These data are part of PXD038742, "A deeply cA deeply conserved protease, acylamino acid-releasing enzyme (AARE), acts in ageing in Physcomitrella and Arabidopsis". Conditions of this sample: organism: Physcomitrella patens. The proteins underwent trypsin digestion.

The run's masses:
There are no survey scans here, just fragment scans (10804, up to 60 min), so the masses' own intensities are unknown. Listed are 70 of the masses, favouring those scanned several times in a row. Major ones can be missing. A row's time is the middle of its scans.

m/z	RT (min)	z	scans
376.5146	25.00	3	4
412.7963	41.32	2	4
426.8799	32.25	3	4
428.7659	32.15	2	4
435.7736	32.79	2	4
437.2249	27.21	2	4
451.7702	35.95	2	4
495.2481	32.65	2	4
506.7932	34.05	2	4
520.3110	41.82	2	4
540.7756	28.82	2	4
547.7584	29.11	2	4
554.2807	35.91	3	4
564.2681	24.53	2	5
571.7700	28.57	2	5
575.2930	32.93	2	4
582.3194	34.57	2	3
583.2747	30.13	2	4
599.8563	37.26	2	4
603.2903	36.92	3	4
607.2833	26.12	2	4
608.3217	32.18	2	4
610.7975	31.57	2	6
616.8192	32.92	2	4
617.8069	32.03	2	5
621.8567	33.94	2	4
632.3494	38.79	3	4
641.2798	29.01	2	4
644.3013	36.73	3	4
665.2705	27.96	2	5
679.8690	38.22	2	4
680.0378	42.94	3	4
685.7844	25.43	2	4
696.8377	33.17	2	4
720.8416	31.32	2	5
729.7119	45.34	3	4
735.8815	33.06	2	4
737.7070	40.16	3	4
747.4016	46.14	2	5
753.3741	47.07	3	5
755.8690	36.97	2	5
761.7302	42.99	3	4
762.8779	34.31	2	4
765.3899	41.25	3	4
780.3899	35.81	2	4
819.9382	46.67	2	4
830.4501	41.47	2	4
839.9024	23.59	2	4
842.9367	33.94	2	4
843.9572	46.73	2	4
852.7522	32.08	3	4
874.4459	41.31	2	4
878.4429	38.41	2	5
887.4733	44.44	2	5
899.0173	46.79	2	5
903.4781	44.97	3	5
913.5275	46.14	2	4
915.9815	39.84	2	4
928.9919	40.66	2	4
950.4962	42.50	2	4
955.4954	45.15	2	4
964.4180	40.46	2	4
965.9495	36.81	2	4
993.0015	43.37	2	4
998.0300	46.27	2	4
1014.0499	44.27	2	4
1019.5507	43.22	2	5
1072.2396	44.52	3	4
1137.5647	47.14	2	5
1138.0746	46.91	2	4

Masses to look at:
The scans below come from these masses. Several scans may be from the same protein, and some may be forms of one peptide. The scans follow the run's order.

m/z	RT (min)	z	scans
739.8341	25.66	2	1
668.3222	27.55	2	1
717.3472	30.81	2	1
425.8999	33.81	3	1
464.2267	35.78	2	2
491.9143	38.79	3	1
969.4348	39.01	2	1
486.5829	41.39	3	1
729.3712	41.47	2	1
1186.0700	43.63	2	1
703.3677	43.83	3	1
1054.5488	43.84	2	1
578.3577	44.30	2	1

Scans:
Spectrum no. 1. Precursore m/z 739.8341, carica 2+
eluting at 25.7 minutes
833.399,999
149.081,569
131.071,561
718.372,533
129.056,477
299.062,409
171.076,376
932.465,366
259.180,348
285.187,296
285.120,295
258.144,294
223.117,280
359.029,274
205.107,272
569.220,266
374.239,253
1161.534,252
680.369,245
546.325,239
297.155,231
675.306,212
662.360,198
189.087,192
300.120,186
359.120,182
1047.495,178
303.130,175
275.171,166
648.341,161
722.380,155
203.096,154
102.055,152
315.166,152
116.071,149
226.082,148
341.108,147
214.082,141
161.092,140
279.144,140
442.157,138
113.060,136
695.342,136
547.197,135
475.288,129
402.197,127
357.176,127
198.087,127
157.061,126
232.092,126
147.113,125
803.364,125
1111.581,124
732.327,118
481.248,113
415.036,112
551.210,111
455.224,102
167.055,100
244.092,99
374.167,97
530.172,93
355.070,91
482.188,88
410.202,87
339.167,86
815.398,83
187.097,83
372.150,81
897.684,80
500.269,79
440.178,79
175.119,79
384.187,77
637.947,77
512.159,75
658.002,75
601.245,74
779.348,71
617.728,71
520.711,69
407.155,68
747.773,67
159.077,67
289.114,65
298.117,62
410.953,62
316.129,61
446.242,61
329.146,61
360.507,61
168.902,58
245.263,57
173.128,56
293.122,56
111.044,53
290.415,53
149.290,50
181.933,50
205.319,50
Best candidate: STENDVDGDATVQK (confident)
Protein: ZZ-type domain-containing protein (LOC112288487, A9SHX9, Physcomitrium patens)
Annotation: {"147.113": "y(1)", "275.171": "y(2)", "374.239": "y(3)", "475.288": "y(4)", "546.325": "y(5)", "718.372": "y(7)", "833.399": "y(8)", "932.465": "y(9)", "1047.495": "y(10)", "1161.534": "y(11)", "189.087": "b(2)", "547.197": "b(5)", "258.144": "y(2)-NH3", "171.076": "b(2)-H2O", "300.120": "b(3)-H2O", "530.172": "b(5)-NH3", "161.092": "a(2)", "244.092": "int. GDA", "329.146": "int. NDV", "341.108": "int. END-H2O", "359.120": "int. END", "102.055": "Imm-E"}

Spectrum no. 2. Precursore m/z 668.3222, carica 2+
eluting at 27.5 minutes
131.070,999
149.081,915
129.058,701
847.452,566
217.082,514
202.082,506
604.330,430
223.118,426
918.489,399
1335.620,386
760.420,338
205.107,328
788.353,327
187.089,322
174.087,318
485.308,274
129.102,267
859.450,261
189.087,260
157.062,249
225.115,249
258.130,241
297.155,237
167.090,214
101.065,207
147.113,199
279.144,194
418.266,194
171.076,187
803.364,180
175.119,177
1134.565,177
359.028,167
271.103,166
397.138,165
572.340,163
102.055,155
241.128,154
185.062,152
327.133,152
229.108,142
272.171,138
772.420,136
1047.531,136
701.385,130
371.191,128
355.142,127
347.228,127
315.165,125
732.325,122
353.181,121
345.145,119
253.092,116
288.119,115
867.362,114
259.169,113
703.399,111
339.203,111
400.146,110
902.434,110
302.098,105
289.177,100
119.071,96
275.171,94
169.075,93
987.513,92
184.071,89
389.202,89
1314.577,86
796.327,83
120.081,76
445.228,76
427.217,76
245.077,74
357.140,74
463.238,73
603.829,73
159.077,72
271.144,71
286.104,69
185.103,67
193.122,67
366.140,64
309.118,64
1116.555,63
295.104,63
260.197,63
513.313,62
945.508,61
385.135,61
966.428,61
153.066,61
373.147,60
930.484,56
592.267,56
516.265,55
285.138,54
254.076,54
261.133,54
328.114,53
Best candidate: NSSEASGVGEASIK (confident)
Protein: Rho termination factor-like N-terminal domain-containing protein (LOC112273289, A0A2K1IU03, Physcomitrium patens)
Annotation: {"147.113": "y(1)", "260.197": "y(2)", "347.228": "y(3)", "418.266": "y(4)", "604.330": "y(6)", "703.399": "y(7)", "760.420": "y(8)", "847.452": "y(9)", "918.489": "y(10)", "1047.531": "y(11)", "1134.565": "y(12)", "202.082": "b(2)", "129.102": "y(1)-H2O", "1116.555": "y(12)-H2O", "184.071": "b(2)-H2O", "271.103": "b(3)-H2O", "400.146": "b(4)-H2O", "174.087": "a(2)", "288.119": "int. SEA", "315.165": "int. ASGV", "102.055": "Imm-E"}
Probable co-eluting peptide: TDEGASAESPLQK (2+), giving b(2) 217.082, y(2) 275.171, y(4) 485.308, y(5) 572.340, y(6) 701.385, y(7) 772.420, y(8) 859.450, y(9) 930.484, y(10) 987.513

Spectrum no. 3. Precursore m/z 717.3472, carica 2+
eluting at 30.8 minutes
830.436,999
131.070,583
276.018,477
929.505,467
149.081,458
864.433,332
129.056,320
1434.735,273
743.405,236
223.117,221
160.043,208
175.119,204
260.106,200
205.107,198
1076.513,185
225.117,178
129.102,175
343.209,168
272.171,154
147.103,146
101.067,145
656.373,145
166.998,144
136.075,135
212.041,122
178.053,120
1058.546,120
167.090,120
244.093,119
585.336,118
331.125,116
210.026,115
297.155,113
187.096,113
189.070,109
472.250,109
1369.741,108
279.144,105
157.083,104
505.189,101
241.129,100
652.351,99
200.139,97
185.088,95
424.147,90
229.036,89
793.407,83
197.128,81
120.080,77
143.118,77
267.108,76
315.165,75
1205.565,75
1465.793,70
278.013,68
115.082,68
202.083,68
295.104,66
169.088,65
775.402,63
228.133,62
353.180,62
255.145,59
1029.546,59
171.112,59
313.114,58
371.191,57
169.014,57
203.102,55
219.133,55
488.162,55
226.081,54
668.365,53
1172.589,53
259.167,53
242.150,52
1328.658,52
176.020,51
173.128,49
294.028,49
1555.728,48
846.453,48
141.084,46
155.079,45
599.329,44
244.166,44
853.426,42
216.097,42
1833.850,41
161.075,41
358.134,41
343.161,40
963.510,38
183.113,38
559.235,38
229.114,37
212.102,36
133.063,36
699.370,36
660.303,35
Best candidate: SSSNEVSSAIEAPR (confident)
Protein: Rho termination factor-like N-terminal domain-containing protein (LOC112273289, A0A2K1IU03, Physcomitrium patens)
Annotation: {"175.119": "y(1)", "272.171": "y(2)", "343.209": "y(3)", "472.250": "y(4)", "585.336": "y(5)", "656.373": "y(6)", "743.405": "y(7)", "830.436": "y(8)", "929.505": "y(9)", "1058.546": "y(10)", "1172.589": "y(11)", "505.189": "b(5)", "255.145": "y(2)-NH3", "244.093": "b(3)-H2O", "358.134": "b(4)-H2O", "488.162": "b(5)-NH3", "313.114": "int. SNE-H2O", "331.125": "int. SNE", "343.161": "int. NEV"}

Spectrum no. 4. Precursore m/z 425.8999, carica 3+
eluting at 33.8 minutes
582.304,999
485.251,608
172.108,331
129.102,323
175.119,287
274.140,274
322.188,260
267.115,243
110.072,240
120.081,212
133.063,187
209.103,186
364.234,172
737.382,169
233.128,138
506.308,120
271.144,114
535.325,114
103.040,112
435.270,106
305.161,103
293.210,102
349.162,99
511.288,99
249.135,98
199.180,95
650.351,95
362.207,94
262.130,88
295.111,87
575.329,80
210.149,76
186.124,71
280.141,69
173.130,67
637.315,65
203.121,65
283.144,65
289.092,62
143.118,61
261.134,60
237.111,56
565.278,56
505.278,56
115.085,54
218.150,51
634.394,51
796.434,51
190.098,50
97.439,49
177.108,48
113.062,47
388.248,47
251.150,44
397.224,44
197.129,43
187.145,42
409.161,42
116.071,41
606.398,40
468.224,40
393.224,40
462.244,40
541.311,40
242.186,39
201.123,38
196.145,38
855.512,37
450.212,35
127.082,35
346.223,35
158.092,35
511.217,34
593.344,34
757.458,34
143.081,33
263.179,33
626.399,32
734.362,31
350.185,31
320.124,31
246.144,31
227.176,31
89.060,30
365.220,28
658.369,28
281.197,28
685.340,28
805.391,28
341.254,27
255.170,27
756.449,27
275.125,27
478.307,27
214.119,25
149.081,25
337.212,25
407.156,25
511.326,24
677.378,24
Best candidate: LIHAASTPYFR (confident)
Protein: Gamma-tubulin complex component (LOC112286005, A0A2K1K833, Physcomitrium patens)
Annotation: {"175.119": "y(1)", "322.188": "y(2)", "485.251": "y(3)", "582.304": "y(4)", "227.176": "b(2)", "364.234": "b(3)", "435.270": "b(4)", "506.308": "b(5)", "593.344": "b(6)", "158.092": "y(1)-NH3", "305.161": "y(2)-NH3", "468.224": "y(3)-NH3", "565.278": "y(4)-NH3", "283.144": "y(4)-NH3 2+", "346.223": "b(3)-H2O", "575.329": "b(6)-H2O", "199.180": "a(2)", "280.141": "int. HAA", "393.224": "int. IHAA", "110.072": "Imm-H", "120.081": "Imm-F"}

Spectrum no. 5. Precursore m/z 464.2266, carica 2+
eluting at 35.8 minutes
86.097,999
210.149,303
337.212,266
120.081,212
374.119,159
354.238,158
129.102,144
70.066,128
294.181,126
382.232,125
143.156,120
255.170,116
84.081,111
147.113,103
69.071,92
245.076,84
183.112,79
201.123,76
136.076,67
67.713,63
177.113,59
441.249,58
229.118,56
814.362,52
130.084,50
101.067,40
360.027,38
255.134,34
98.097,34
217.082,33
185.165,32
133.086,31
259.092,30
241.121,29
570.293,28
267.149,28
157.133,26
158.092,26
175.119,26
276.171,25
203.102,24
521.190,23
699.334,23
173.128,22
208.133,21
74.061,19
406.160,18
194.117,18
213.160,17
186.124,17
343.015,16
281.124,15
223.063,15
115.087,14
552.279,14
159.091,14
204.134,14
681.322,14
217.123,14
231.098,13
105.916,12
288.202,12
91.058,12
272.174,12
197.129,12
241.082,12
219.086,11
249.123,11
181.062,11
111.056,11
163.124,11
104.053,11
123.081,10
Best candidate: IDEEFFK (confident)
Protein: Gamma-tubulin complex component (LOC112286005, A0A2K1K833, Physcomitrium patens)
Annotation: {"147.113": "y(1)", "294.181": "y(2)", "441.249": "y(3)", "570.293": "y(4)", "699.334": "y(5)", "814.362": "y(6)", "229.118": "b(2)", "129.102": "y(1)-H2O", "130.084": "y(1)-NH3", "276.171": "y(2)-H2O", "552.279": "y(4)-H2O", "681.322": "y(5)-H2O", "201.123": "a(2)", "374.119": "int. DEE", "406.160": "int. EEF", "521.190": "int. DEEF", "84.081": "Imm-K-NH3", "86.097": "Imm-L/I", "120.081": "Imm-F"}

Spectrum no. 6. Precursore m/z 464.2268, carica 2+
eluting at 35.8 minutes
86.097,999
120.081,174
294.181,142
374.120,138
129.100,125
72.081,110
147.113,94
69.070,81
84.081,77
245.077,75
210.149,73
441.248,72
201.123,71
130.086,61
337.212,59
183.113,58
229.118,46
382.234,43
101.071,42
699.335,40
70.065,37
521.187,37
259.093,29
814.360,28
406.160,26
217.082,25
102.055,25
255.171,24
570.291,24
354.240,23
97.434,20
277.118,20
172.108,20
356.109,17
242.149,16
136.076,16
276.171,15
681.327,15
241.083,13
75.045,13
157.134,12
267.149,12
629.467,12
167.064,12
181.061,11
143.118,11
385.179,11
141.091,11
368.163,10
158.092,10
The same precursor as scan 5 and at about the same time. Shared peaks include that scan's b(2), y(1), y(2), y(3), y(4), y(5) and y(6).
Best candidate: IDEEFFK (confident)
Protein: Gamma-tubulin complex component (LOC112286005, A0A2K1K833, Physcomitrium patens)
Annotation: {"147.113": "y(1)", "294.181": "y(2)", "441.248": "y(3)", "570.291": "y(4)", "699.335": "y(5)", "814.360": "y(6)", "229.118": "b(2)", "129.100": "y(1)-H2O", "130.086": "y(1)-NH3", "276.171": "y(2)-H2O", "681.327": "y(5)-H2O", "201.123": "a(2)", "217.082": "int. DE-CO", "241.083": "int. EE-H2O", "245.077": "int. DE", "259.093": "int. EE", "277.118": "int. EF", "356.109": "int. DEE-H2O", "374.120": "int. DEE", "406.160": "int. EEF", "521.187": "int. DEEF", "84.081": "Imm-K-NH3", "86.097": "Imm-L/I", "102.055": "Imm-E", "120.081": "Imm-F"}

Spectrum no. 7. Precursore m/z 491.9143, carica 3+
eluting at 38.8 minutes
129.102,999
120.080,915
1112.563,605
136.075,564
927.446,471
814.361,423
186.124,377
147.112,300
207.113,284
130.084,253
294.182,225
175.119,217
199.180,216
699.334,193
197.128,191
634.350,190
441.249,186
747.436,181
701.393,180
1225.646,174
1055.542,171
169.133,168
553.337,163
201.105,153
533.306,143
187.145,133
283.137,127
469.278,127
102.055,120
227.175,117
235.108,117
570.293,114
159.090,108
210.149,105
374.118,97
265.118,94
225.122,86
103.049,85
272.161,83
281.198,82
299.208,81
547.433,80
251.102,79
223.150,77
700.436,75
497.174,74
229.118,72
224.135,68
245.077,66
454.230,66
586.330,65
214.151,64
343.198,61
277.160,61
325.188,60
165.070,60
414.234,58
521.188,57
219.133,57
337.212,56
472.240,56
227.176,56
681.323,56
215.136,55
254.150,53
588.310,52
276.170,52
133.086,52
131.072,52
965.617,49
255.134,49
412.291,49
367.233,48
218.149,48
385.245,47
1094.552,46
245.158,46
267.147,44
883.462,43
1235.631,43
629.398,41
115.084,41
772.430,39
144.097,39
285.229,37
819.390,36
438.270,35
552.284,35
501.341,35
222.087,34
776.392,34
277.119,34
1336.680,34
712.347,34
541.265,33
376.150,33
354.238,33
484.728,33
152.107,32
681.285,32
Compared with scan 6, this peptide measures about 546.28 Da heavier. The peaks in common include scan 6's y(1), y(2), y(3), y(4), y(5) and y(6).
Best candidate: M[Oxidation]TIGKIDEEFFK (confident)
Protein: Gamma-tubulin complex component (LOC112286005, A0A2K1K833, Physcomitrium patens)
Annotation: {"147.112": "y(1)", "294.182": "y(2)", "441.249": "y(3)", "570.293": "y(4)", "699.334": "y(5)", "814.361": "y(6)", "927.446": "y(7)", "1055.542": "y(8)", "1112.563": "y(9)", "1225.646": "y(10)", "129.102": "y(1)-H2O", "130.084": "y(1)-NH3", "276.170": "y(2)-H2O", "552.284": "y(4)-H2O", "681.323": "y(5)-H2O", "1094.552": "y(9)-H2O", "254.150": "int. TIG-H2O", "272.161": "int. TIG", "299.208": "int. IGK", "374.118": "int. DEE", "412.291": "int. IGKI", "414.234": "int. GKID", "521.188": "int. DEEF", "102.055": "Imm-E", "120.080": "Imm-F"}

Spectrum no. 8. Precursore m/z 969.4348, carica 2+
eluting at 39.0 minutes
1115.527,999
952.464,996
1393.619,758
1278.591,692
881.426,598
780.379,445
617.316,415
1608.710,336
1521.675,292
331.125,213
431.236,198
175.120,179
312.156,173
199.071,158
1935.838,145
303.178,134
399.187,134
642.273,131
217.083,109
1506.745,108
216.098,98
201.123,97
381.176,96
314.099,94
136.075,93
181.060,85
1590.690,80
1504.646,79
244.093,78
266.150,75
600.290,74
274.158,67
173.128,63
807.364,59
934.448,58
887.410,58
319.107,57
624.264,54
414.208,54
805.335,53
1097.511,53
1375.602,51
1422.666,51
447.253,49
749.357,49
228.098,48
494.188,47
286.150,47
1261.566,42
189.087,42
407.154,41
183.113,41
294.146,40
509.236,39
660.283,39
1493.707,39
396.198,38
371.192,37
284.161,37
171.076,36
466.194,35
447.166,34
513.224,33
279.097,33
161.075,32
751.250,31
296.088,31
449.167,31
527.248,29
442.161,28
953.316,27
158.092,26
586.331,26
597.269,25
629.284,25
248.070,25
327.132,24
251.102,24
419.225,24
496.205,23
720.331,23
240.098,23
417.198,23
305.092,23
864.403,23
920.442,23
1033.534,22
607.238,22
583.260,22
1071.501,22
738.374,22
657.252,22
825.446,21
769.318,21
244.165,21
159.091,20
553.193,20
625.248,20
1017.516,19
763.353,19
Best candidate: ESLSQDYYATYWQQR (confident)
Protein: Gamma-tubulin complex component (LOC112286005, A0A2K1K833, Physcomitrium patens)
Annotation: {"175.120": "y(1)", "303.178": "y(2)", "431.236": "y(3)", "617.316": "y(4)", "780.379": "y(5)", "881.426": "y(6)", "952.464": "y(7)", "1115.527": "y(8)", "1278.591": "y(9)", "1393.619": "y(10)", "1521.675": "y(11)", "1608.710": "y(12)", "217.083": "b(2)", "417.198": "b(4)", "660.283": "b(6)", "158.092": "y(1)-NH3", "286.150": "y(2)-NH3", "414.208": "y(3)-NH3", "600.290": "y(4)-NH3", "763.353": "y(5)-NH3", "864.403": "y(6)-NH3", "934.448": "y(7)-H2O", "1097.511": "y(8)-H2O", "1261.566": "y(9)-NH3", "1375.602": "y(10)-H2O", "1504.646": "y(11)-NH3", "1590.690": "y(12)-H2O", "199.071": "b(2)-H2O", "312.156": "b(3)-H2O", "399.187": "b(4)-H2O", "527.248": "b(5)-H2O", "642.273": "b(6)-H2O", "805.335": "b(7)-H2O", "189.087": "a(2)", "173.128": "int. SL-CO", "183.113": "int. SL-H2O", "201.123": "int. SL", "216.098": "int. SQ", "244.093": "int. QD", "251.102": "int. DY-CO", "279.097": "int. DY", "327.132": "int. YY", "331.125": "int. SQD", "407.154": "int. QDY", "442.161": "int. DYY", "494.188": "int. SQDY", "136.075": "Imm-Y", "159.091": "Imm-W"}

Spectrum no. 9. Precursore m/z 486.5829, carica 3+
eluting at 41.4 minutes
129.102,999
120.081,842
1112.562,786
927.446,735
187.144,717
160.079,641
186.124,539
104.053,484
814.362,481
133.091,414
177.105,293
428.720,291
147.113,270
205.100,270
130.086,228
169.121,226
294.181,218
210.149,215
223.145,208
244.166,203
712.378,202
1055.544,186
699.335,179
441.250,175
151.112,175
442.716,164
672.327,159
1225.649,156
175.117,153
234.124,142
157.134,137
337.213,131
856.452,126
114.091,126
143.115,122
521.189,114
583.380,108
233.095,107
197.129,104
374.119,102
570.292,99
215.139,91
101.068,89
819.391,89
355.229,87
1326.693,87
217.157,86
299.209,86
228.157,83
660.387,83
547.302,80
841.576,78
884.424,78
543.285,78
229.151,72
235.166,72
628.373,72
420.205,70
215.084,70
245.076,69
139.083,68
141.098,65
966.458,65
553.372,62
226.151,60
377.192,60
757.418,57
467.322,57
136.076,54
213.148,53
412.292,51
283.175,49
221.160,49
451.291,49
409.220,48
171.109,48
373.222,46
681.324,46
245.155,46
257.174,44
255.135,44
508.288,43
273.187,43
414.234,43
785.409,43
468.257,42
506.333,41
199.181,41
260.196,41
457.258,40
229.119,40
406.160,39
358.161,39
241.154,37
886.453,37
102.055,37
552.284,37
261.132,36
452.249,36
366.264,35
Against scan 7, this peptide measures about 15.99 Da lighter. Shared peaks include scan 7's y(3), y(4), y(5), y(6), y(7), y(8), y(9) and y(10).
Best candidate: MTIGKIDEEFFK (confident)
Protein: Gamma-tubulin complex component (LOC112286005, A0A2K1K833, Physcomitrium patens)
Annotation: {"147.113": "y(1)", "294.181": "y(2)", "441.250": "y(3)", "570.292": "y(4)", "699.335": "y(5)", "814.362": "y(6)", "927.446": "y(7)", "1055.544": "y(8)", "1112.562": "y(9)", "1225.649": "y(10)", "409.220": "y(10) 3+", "1326.693": "y(11)", "233.095": "b(2)", "129.102": "y(1)-H2O", "130.086": "y(1)-NH3", "139.083": "y(2)-NH3 2+", "552.284": "y(4)-H2O", "681.324": "y(5)-H2O", "215.084": "b(2)-H2O", "205.100": "a(2)", "299.209": "int. IGK", "358.161": "int. IDE", "374.119": "int. DEE", "406.160": "int. EEF", "412.292": "int. IGKI", "414.234": "int. GKID", "521.189": "int. DEEF", "102.055": "Imm-E", "104.053": "Imm-M", "120.081": "Imm-F"}

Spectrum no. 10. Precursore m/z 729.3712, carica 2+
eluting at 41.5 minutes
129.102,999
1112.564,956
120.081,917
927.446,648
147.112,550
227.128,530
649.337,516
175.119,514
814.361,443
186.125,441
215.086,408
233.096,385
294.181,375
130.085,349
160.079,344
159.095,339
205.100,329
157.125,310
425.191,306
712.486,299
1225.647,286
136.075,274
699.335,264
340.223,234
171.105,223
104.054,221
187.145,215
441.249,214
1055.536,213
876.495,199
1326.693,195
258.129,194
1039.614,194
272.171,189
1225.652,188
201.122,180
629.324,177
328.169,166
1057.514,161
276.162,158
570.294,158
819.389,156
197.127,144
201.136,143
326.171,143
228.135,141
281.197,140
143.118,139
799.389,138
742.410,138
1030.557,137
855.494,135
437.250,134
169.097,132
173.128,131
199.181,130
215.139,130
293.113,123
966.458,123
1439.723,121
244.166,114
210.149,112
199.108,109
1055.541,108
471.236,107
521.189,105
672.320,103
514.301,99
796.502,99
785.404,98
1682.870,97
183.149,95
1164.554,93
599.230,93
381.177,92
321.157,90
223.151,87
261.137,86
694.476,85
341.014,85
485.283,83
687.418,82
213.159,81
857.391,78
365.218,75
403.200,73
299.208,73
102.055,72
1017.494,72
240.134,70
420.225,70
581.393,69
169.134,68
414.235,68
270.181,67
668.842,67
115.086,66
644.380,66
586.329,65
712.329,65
The same neutral mass as scan 9, at another charge and at about the same time. Shared peaks include that scan's y(4), y(5), y(6), y(7), y(8), y(9), y(10) and y(11).
Best candidate: MTIGKIDEEFFK (confident)
Protein: Gamma-tubulin complex component (LOC112286005, A0A2K1K833, Physcomitrium patens)
Annotation: {"147.112": "y(1)", "294.181": "y(2)", "441.249": "y(3)", "570.294": "y(4)", "699.335": "y(5)", "814.361": "y(6)", "927.446": "y(7)", "1055.541": "y(8)", "1112.564": "y(9)", "1225.647": "y(10)", "1326.693": "y(11)", "233.096": "b(2)", "403.200": "b(4)", "644.380": "b(6)", "1017.494": "b(9)", "1164.554": "b(10)", "129.102": "y(1)-H2O", "130.085": "y(1)-NH3", "215.086": "b(2)-H2O", "328.169": "b(3)-H2O", "205.100": "a(2)", "299.208": "int. IGK", "414.235": "int. GKID", "521.189": "int. DEEF", "102.055": "Imm-E", "104.054": "Imm-M", "120.081": "Imm-F"}

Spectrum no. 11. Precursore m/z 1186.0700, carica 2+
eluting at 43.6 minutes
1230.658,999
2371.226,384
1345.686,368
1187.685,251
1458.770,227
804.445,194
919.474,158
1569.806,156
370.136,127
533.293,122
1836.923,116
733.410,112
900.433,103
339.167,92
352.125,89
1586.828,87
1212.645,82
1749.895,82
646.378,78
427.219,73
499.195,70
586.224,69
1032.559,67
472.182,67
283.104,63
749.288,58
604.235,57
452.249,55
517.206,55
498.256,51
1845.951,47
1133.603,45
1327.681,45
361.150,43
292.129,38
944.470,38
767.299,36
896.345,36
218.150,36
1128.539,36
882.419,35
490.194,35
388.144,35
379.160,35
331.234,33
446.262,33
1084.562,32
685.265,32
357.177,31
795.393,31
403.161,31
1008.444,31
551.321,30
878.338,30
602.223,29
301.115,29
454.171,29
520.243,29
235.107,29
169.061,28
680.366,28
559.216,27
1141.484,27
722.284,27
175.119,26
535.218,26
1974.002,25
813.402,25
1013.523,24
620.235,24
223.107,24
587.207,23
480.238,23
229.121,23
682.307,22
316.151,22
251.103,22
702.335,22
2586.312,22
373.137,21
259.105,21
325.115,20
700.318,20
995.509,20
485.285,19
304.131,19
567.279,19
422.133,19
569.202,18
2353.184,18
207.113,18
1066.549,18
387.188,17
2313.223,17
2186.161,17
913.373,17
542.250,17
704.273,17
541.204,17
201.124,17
Best candidate: EGNSFSYQLDPTLDASLSDLAK (confident)
Protein: Gamma-tubulin complex component (LOC112286005, A0A2K1K833, Physcomitrium patens)
Annotation: {"218.150": "y(2)", "331.234": "y(3)", "446.262": "y(4)", "533.293": "y(5)", "646.378": "y(6)", "733.410": "y(7)", "804.445": "y(8)", "919.474": "y(9)", "1032.559": "y(10)", "1133.603": "y(11)", "1230.658": "y(12)", "1345.686": "y(13)", "1458.770": "y(14)", "1586.828": "y(15)", "1749.895": "y(16)", "1836.923": "y(17)", "301.115": "b(3)", "388.144": "b(4)", "535.218": "b(5)", "913.373": "b(8)", "1141.484": "b(10)", "201.124": "y(2)-NH3", "1212.645": "y(12)-H2O", "1327.681": "y(13)-H2O", "1569.806": "y(15)-NH3", "169.061": "b(2)-H2O", "283.104": "b(3)-H2O", "370.136": "b(4)-H2O", "517.206": "b(5)-H2O", "604.235": "b(6)-H2O", "767.299": "b(7)-H2O", "896.345": "b(8)-NH3", "1008.444": "b(9)-H2O", "207.113": "int. SF-CO", "223.107": "int. SY-CO", "235.107": "int. SF", "251.103": "int. SY", "259.105": "int. GNS", "292.129": "int. YQ", "316.151": "int. LSD", "357.177": "int. QLD", "361.150": "int. SYQ-H2O", "379.160": "int. SYQ", "387.188": "int. LDAS", "427.219": "int. LDPT", "498.256": "int. PTLDA", "520.243": "int. YQLD"}

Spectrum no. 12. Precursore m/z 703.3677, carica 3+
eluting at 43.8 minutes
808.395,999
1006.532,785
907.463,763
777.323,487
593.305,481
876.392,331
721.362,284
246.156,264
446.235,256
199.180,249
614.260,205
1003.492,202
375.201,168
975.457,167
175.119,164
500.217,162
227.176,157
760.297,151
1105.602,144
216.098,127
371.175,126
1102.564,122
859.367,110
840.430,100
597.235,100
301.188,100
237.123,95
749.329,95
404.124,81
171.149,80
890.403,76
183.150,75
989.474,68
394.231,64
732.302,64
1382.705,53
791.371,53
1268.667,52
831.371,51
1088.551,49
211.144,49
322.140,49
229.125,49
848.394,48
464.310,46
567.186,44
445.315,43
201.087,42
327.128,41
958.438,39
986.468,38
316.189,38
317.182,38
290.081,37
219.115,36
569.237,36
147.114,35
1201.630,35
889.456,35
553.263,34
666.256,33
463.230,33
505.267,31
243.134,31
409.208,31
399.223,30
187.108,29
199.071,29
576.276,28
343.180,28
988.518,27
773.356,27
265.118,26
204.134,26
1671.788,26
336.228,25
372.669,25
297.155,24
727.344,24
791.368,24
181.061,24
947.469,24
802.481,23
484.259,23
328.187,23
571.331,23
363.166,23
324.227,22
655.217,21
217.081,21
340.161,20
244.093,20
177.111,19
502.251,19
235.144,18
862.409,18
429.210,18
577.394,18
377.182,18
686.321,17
Best candidate: ILPLC[Carbamidomethyl]ENYVVVSQFAEAR (confident)
Protein: Gamma-tubulin complex component (LOC112286005, A0A2K1K833, Physcomitrium patens)
Annotation: {"175.119": "y(1)", "246.156": "y(2)", "375.201": "y(3)", "446.235": "y(4)", "593.305": "y(5)", "297.155": "y(5) 2+", "721.362": "y(6)", "808.395": "y(7)", "907.463": "y(8)", "1006.532": "y(9)", "1105.602": "y(10)", "1268.667": "y(11)", "1382.705": "y(12)", "1671.788": "y(14)", "227.176": "b(2)", "324.227": "b(3)", "840.430": "b(7)", "1003.492": "b(8)", "1102.564": "b(9)", "1201.630": "b(10)", "429.210": "y(4)-NH3", "576.276": "y(5)-NH3", "791.368": "y(7)-NH3", "889.456": "y(8)-H2O", "988.518": "y(9)-H2O", "986.468": "b(8)-NH3", "199.180": "a(2)", "183.150": "int. LP-CO", "187.108": "int. VS", "201.087": "int. AE", "211.144": "int. LP", "216.098": "int. SQ", "244.093": "int. EN", "290.081": "int. C[Carbamidomethyl]E", "363.166": "int. SQF", "371.175": "int. PLC[Carbamidomethyl]", "377.182": "int. NYV", "404.124": "int. C[Carbamidomethyl]EN", "484.259": "int. LPLC[Carbamidomethyl]", "500.217": "int. PLC[Carbamidomethyl]E", "567.186": "int. C[Carbamidomethyl]ENY", "614.260": "int. PLC[Carbamidomethyl]EN", "777.323": "int. PLC[Carbamidomethyl]ENY"}

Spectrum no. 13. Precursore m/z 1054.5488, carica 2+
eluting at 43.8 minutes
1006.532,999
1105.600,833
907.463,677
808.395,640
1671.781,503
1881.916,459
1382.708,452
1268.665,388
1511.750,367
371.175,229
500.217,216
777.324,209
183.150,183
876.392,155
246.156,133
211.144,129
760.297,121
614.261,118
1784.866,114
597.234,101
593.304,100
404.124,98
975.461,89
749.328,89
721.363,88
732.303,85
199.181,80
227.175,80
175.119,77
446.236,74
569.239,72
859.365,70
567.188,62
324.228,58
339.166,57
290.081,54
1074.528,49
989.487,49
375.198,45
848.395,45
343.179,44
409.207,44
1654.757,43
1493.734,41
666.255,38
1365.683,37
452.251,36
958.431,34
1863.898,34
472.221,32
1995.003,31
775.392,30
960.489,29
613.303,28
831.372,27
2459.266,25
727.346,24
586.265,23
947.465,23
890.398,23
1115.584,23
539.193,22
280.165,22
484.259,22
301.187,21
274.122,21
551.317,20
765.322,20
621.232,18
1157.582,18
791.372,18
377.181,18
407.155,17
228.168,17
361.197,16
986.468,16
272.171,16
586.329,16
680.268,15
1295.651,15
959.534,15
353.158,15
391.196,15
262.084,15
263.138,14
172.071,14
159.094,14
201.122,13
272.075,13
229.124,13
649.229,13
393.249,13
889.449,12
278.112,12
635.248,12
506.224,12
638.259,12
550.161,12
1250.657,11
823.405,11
The same neutral mass as scan 12, in a different charge state and at about the same time. Shared peaks include scan 12's y(6), y(7), y(8), y(9), y(10), y(11), y(12) and y(14).
Best candidate: ILPLC[Carbamidomethyl]ENYVVVSQFAEAR (confident)
Protein: Gamma-tubulin complex component (LOC112286005, A0A2K1K833, Physcomitrium patens)
Annotation: {"175.119": "y(1)", "246.156": "y(2)", "375.198": "y(3)", "446.236": "y(4)", "593.304": "y(5)", "721.363": "y(6)", "808.395": "y(7)", "907.463": "y(8)", "1006.532": "y(9)", "1105.600": "y(10)", "1268.665": "y(11)", "1382.708": "y(12)", "1511.750": "y(13)", "1671.781": "y(14)", "1784.866": "y(15)", "1881.916": "y(16)", "1995.003": "y(17)", "227.175": "b(2)", "324.228": "b(3)", "791.372": "y(7)-NH3", "889.449": "y(8)-H2O", "1250.657": "y(11)-H2O", "1365.683": "y(12)-NH3", "1493.734": "y(13)-H2O", "1654.757": "y(14)-NH3", "1863.898": "y(16)-H2O", "823.405": "b(7)-NH3", "986.468": "b(8)-NH3", "199.181": "a(2)", "183.150": "int. LP-CO", "211.144": "int. LP", "262.084": "int. C[Carbamidomethyl]E-CO", "263.138": "int. YV", "274.122": "int. LC[Carbamidomethyl]", "278.112": "int. NY", "290.081": "int. C[Carbamidomethyl]E", "371.175": "int. PLC[Carbamidomethyl]", "377.181": "int. NYV", "404.124": "int. C[Carbamidomethyl]EN", "407.155": "int. ENY", "484.259": "int. LPLC[Carbamidomethyl]", "500.217": "int. PLC[Carbamidomethyl]E", "506.224": "int. ENYV", "567.188": "int. C[Carbamidomethyl]ENY", "614.261": "int. PLC[Carbamidomethyl]EN", "777.324": "int. PLC[Carbamidomethyl]ENY"}

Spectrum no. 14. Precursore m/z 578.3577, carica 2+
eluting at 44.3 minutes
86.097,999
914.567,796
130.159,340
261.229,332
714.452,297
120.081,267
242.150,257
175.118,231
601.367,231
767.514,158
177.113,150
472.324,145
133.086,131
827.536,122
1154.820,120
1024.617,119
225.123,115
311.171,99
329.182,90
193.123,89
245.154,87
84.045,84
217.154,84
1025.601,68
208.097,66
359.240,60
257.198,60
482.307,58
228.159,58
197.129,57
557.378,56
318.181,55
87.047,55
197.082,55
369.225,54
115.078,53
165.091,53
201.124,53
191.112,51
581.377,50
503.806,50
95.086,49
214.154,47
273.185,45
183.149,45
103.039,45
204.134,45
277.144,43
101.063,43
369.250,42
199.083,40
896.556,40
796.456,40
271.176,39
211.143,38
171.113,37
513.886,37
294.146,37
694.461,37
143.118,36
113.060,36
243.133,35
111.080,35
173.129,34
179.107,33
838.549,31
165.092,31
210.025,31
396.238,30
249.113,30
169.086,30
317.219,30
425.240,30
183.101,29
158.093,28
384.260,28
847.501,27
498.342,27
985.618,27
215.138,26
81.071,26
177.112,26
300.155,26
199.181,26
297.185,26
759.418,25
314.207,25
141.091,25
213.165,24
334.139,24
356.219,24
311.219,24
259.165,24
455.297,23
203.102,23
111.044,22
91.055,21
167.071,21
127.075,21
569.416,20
Best candidate: LQSLLELALR (confident)
Protein: Gamma-tubulin complex component (LOC112286005, A0A2K1K833, Physcomitrium patens)
Annotation: {"175.118": "y(1)", "359.240": "y(3)", "472.324": "y(4)", "601.367": "y(5)", "714.452": "y(6)", "827.536": "y(7)", "914.567": "y(8)", "242.150": "b(2)", "329.182": "b(3)", "158.093": "y(1)-NH3", "271.176": "y(2)-NH3", "455.297": "y(4)-NH3", "896.556": "y(8)-H2O", "1024.617": "y(9)-H2O", "1025.601": "y(9)-NH3", "225.123": "b(2)-NH3", "311.171": "b(3)-H2O", "425.240": "b(4)-NH3", "214.154": "a(2)", "173.129": "int. SL-CO", "201.124": "int. SL", "215.138": "int. LE-CO", "243.133": "int. LE", "314.207": "int. SLL", "356.219": "int. LLE", "84.045": "Imm-E-H2O", "86.097": "Imm-L/I"}
Probable co-eluting peptide: EGSLKPLAIELVLPPR (3+), giving y(3) 369.225, y(4) 482.307, y(5) 581.377, y(6) 694.461, b(8) 796.456

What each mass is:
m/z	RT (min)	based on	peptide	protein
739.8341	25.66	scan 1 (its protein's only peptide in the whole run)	STENDVDGDATVQK	ZZ-type domain-containing protein (A9SHX9) (rests on one peptide)
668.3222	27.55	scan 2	NSSEASGVGEASIK	Rho termination factor-like N-terminal domain-containing protein (A0A2K1IU03)
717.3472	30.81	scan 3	SSSNEVSSAIEAPR	Rho termination factor-like N-terminal domain-containing protein (A0A2K1IU03)
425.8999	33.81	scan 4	LIHAASTPYFR	Gamma-tubulin complex component (A0A2K1K833)
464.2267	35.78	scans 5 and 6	IDEEFFK	Gamma-tubulin complex component (A0A2K1K833)
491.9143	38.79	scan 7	M[Oxidation]TIGKIDEEFFK	Gamma-tubulin complex component (A0A2K1K833)
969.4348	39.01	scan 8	ESLSQDYYATYWQQR	Gamma-tubulin complex component (A0A2K1K833)
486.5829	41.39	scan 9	MTIGKIDEEFFK	Gamma-tubulin complex component (A0A2K1K833)
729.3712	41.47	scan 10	MTIGKIDEEFFK	Gamma-tubulin complex component (A0A2K1K833)
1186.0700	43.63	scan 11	EGNSFSYQLDPTLDASLSDLAK	Gamma-tubulin complex component (A0A2K1K833)
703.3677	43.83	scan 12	ILPLC[Carbamidomethyl]ENYVVVSQFAEAR	Gamma-tubulin complex component (A0A2K1K833)
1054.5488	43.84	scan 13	ILPLC[Carbamidomethyl]ENYVVVSQFAEAR	Gamma-tubulin complex component (A0A2K1K833)
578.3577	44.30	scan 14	LQSLLELALR	Gamma-tubulin complex component (A0A2K1K833)

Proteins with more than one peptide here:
- Scans 2 and 3: 2 peptides of Rho termination factor-like N-terminal domain-containing protein (LOC112273289, A0A2K1IU03, Physcomitrium patens). These scans cover residues 213-226 and 253-266 of its 389 residues.
- Scans 4, 5, 6, 7, 8, 9, 10, 11, 12, 13 and 14: 7 peptides of Gamma-tubulin complex component (LOC112286005, A0A2K1K833, Physcomitrium patens). These scans cover residues 286-307, 309-326, 425-435, 464-478, 599-608 and 868-879 of its 909 residues.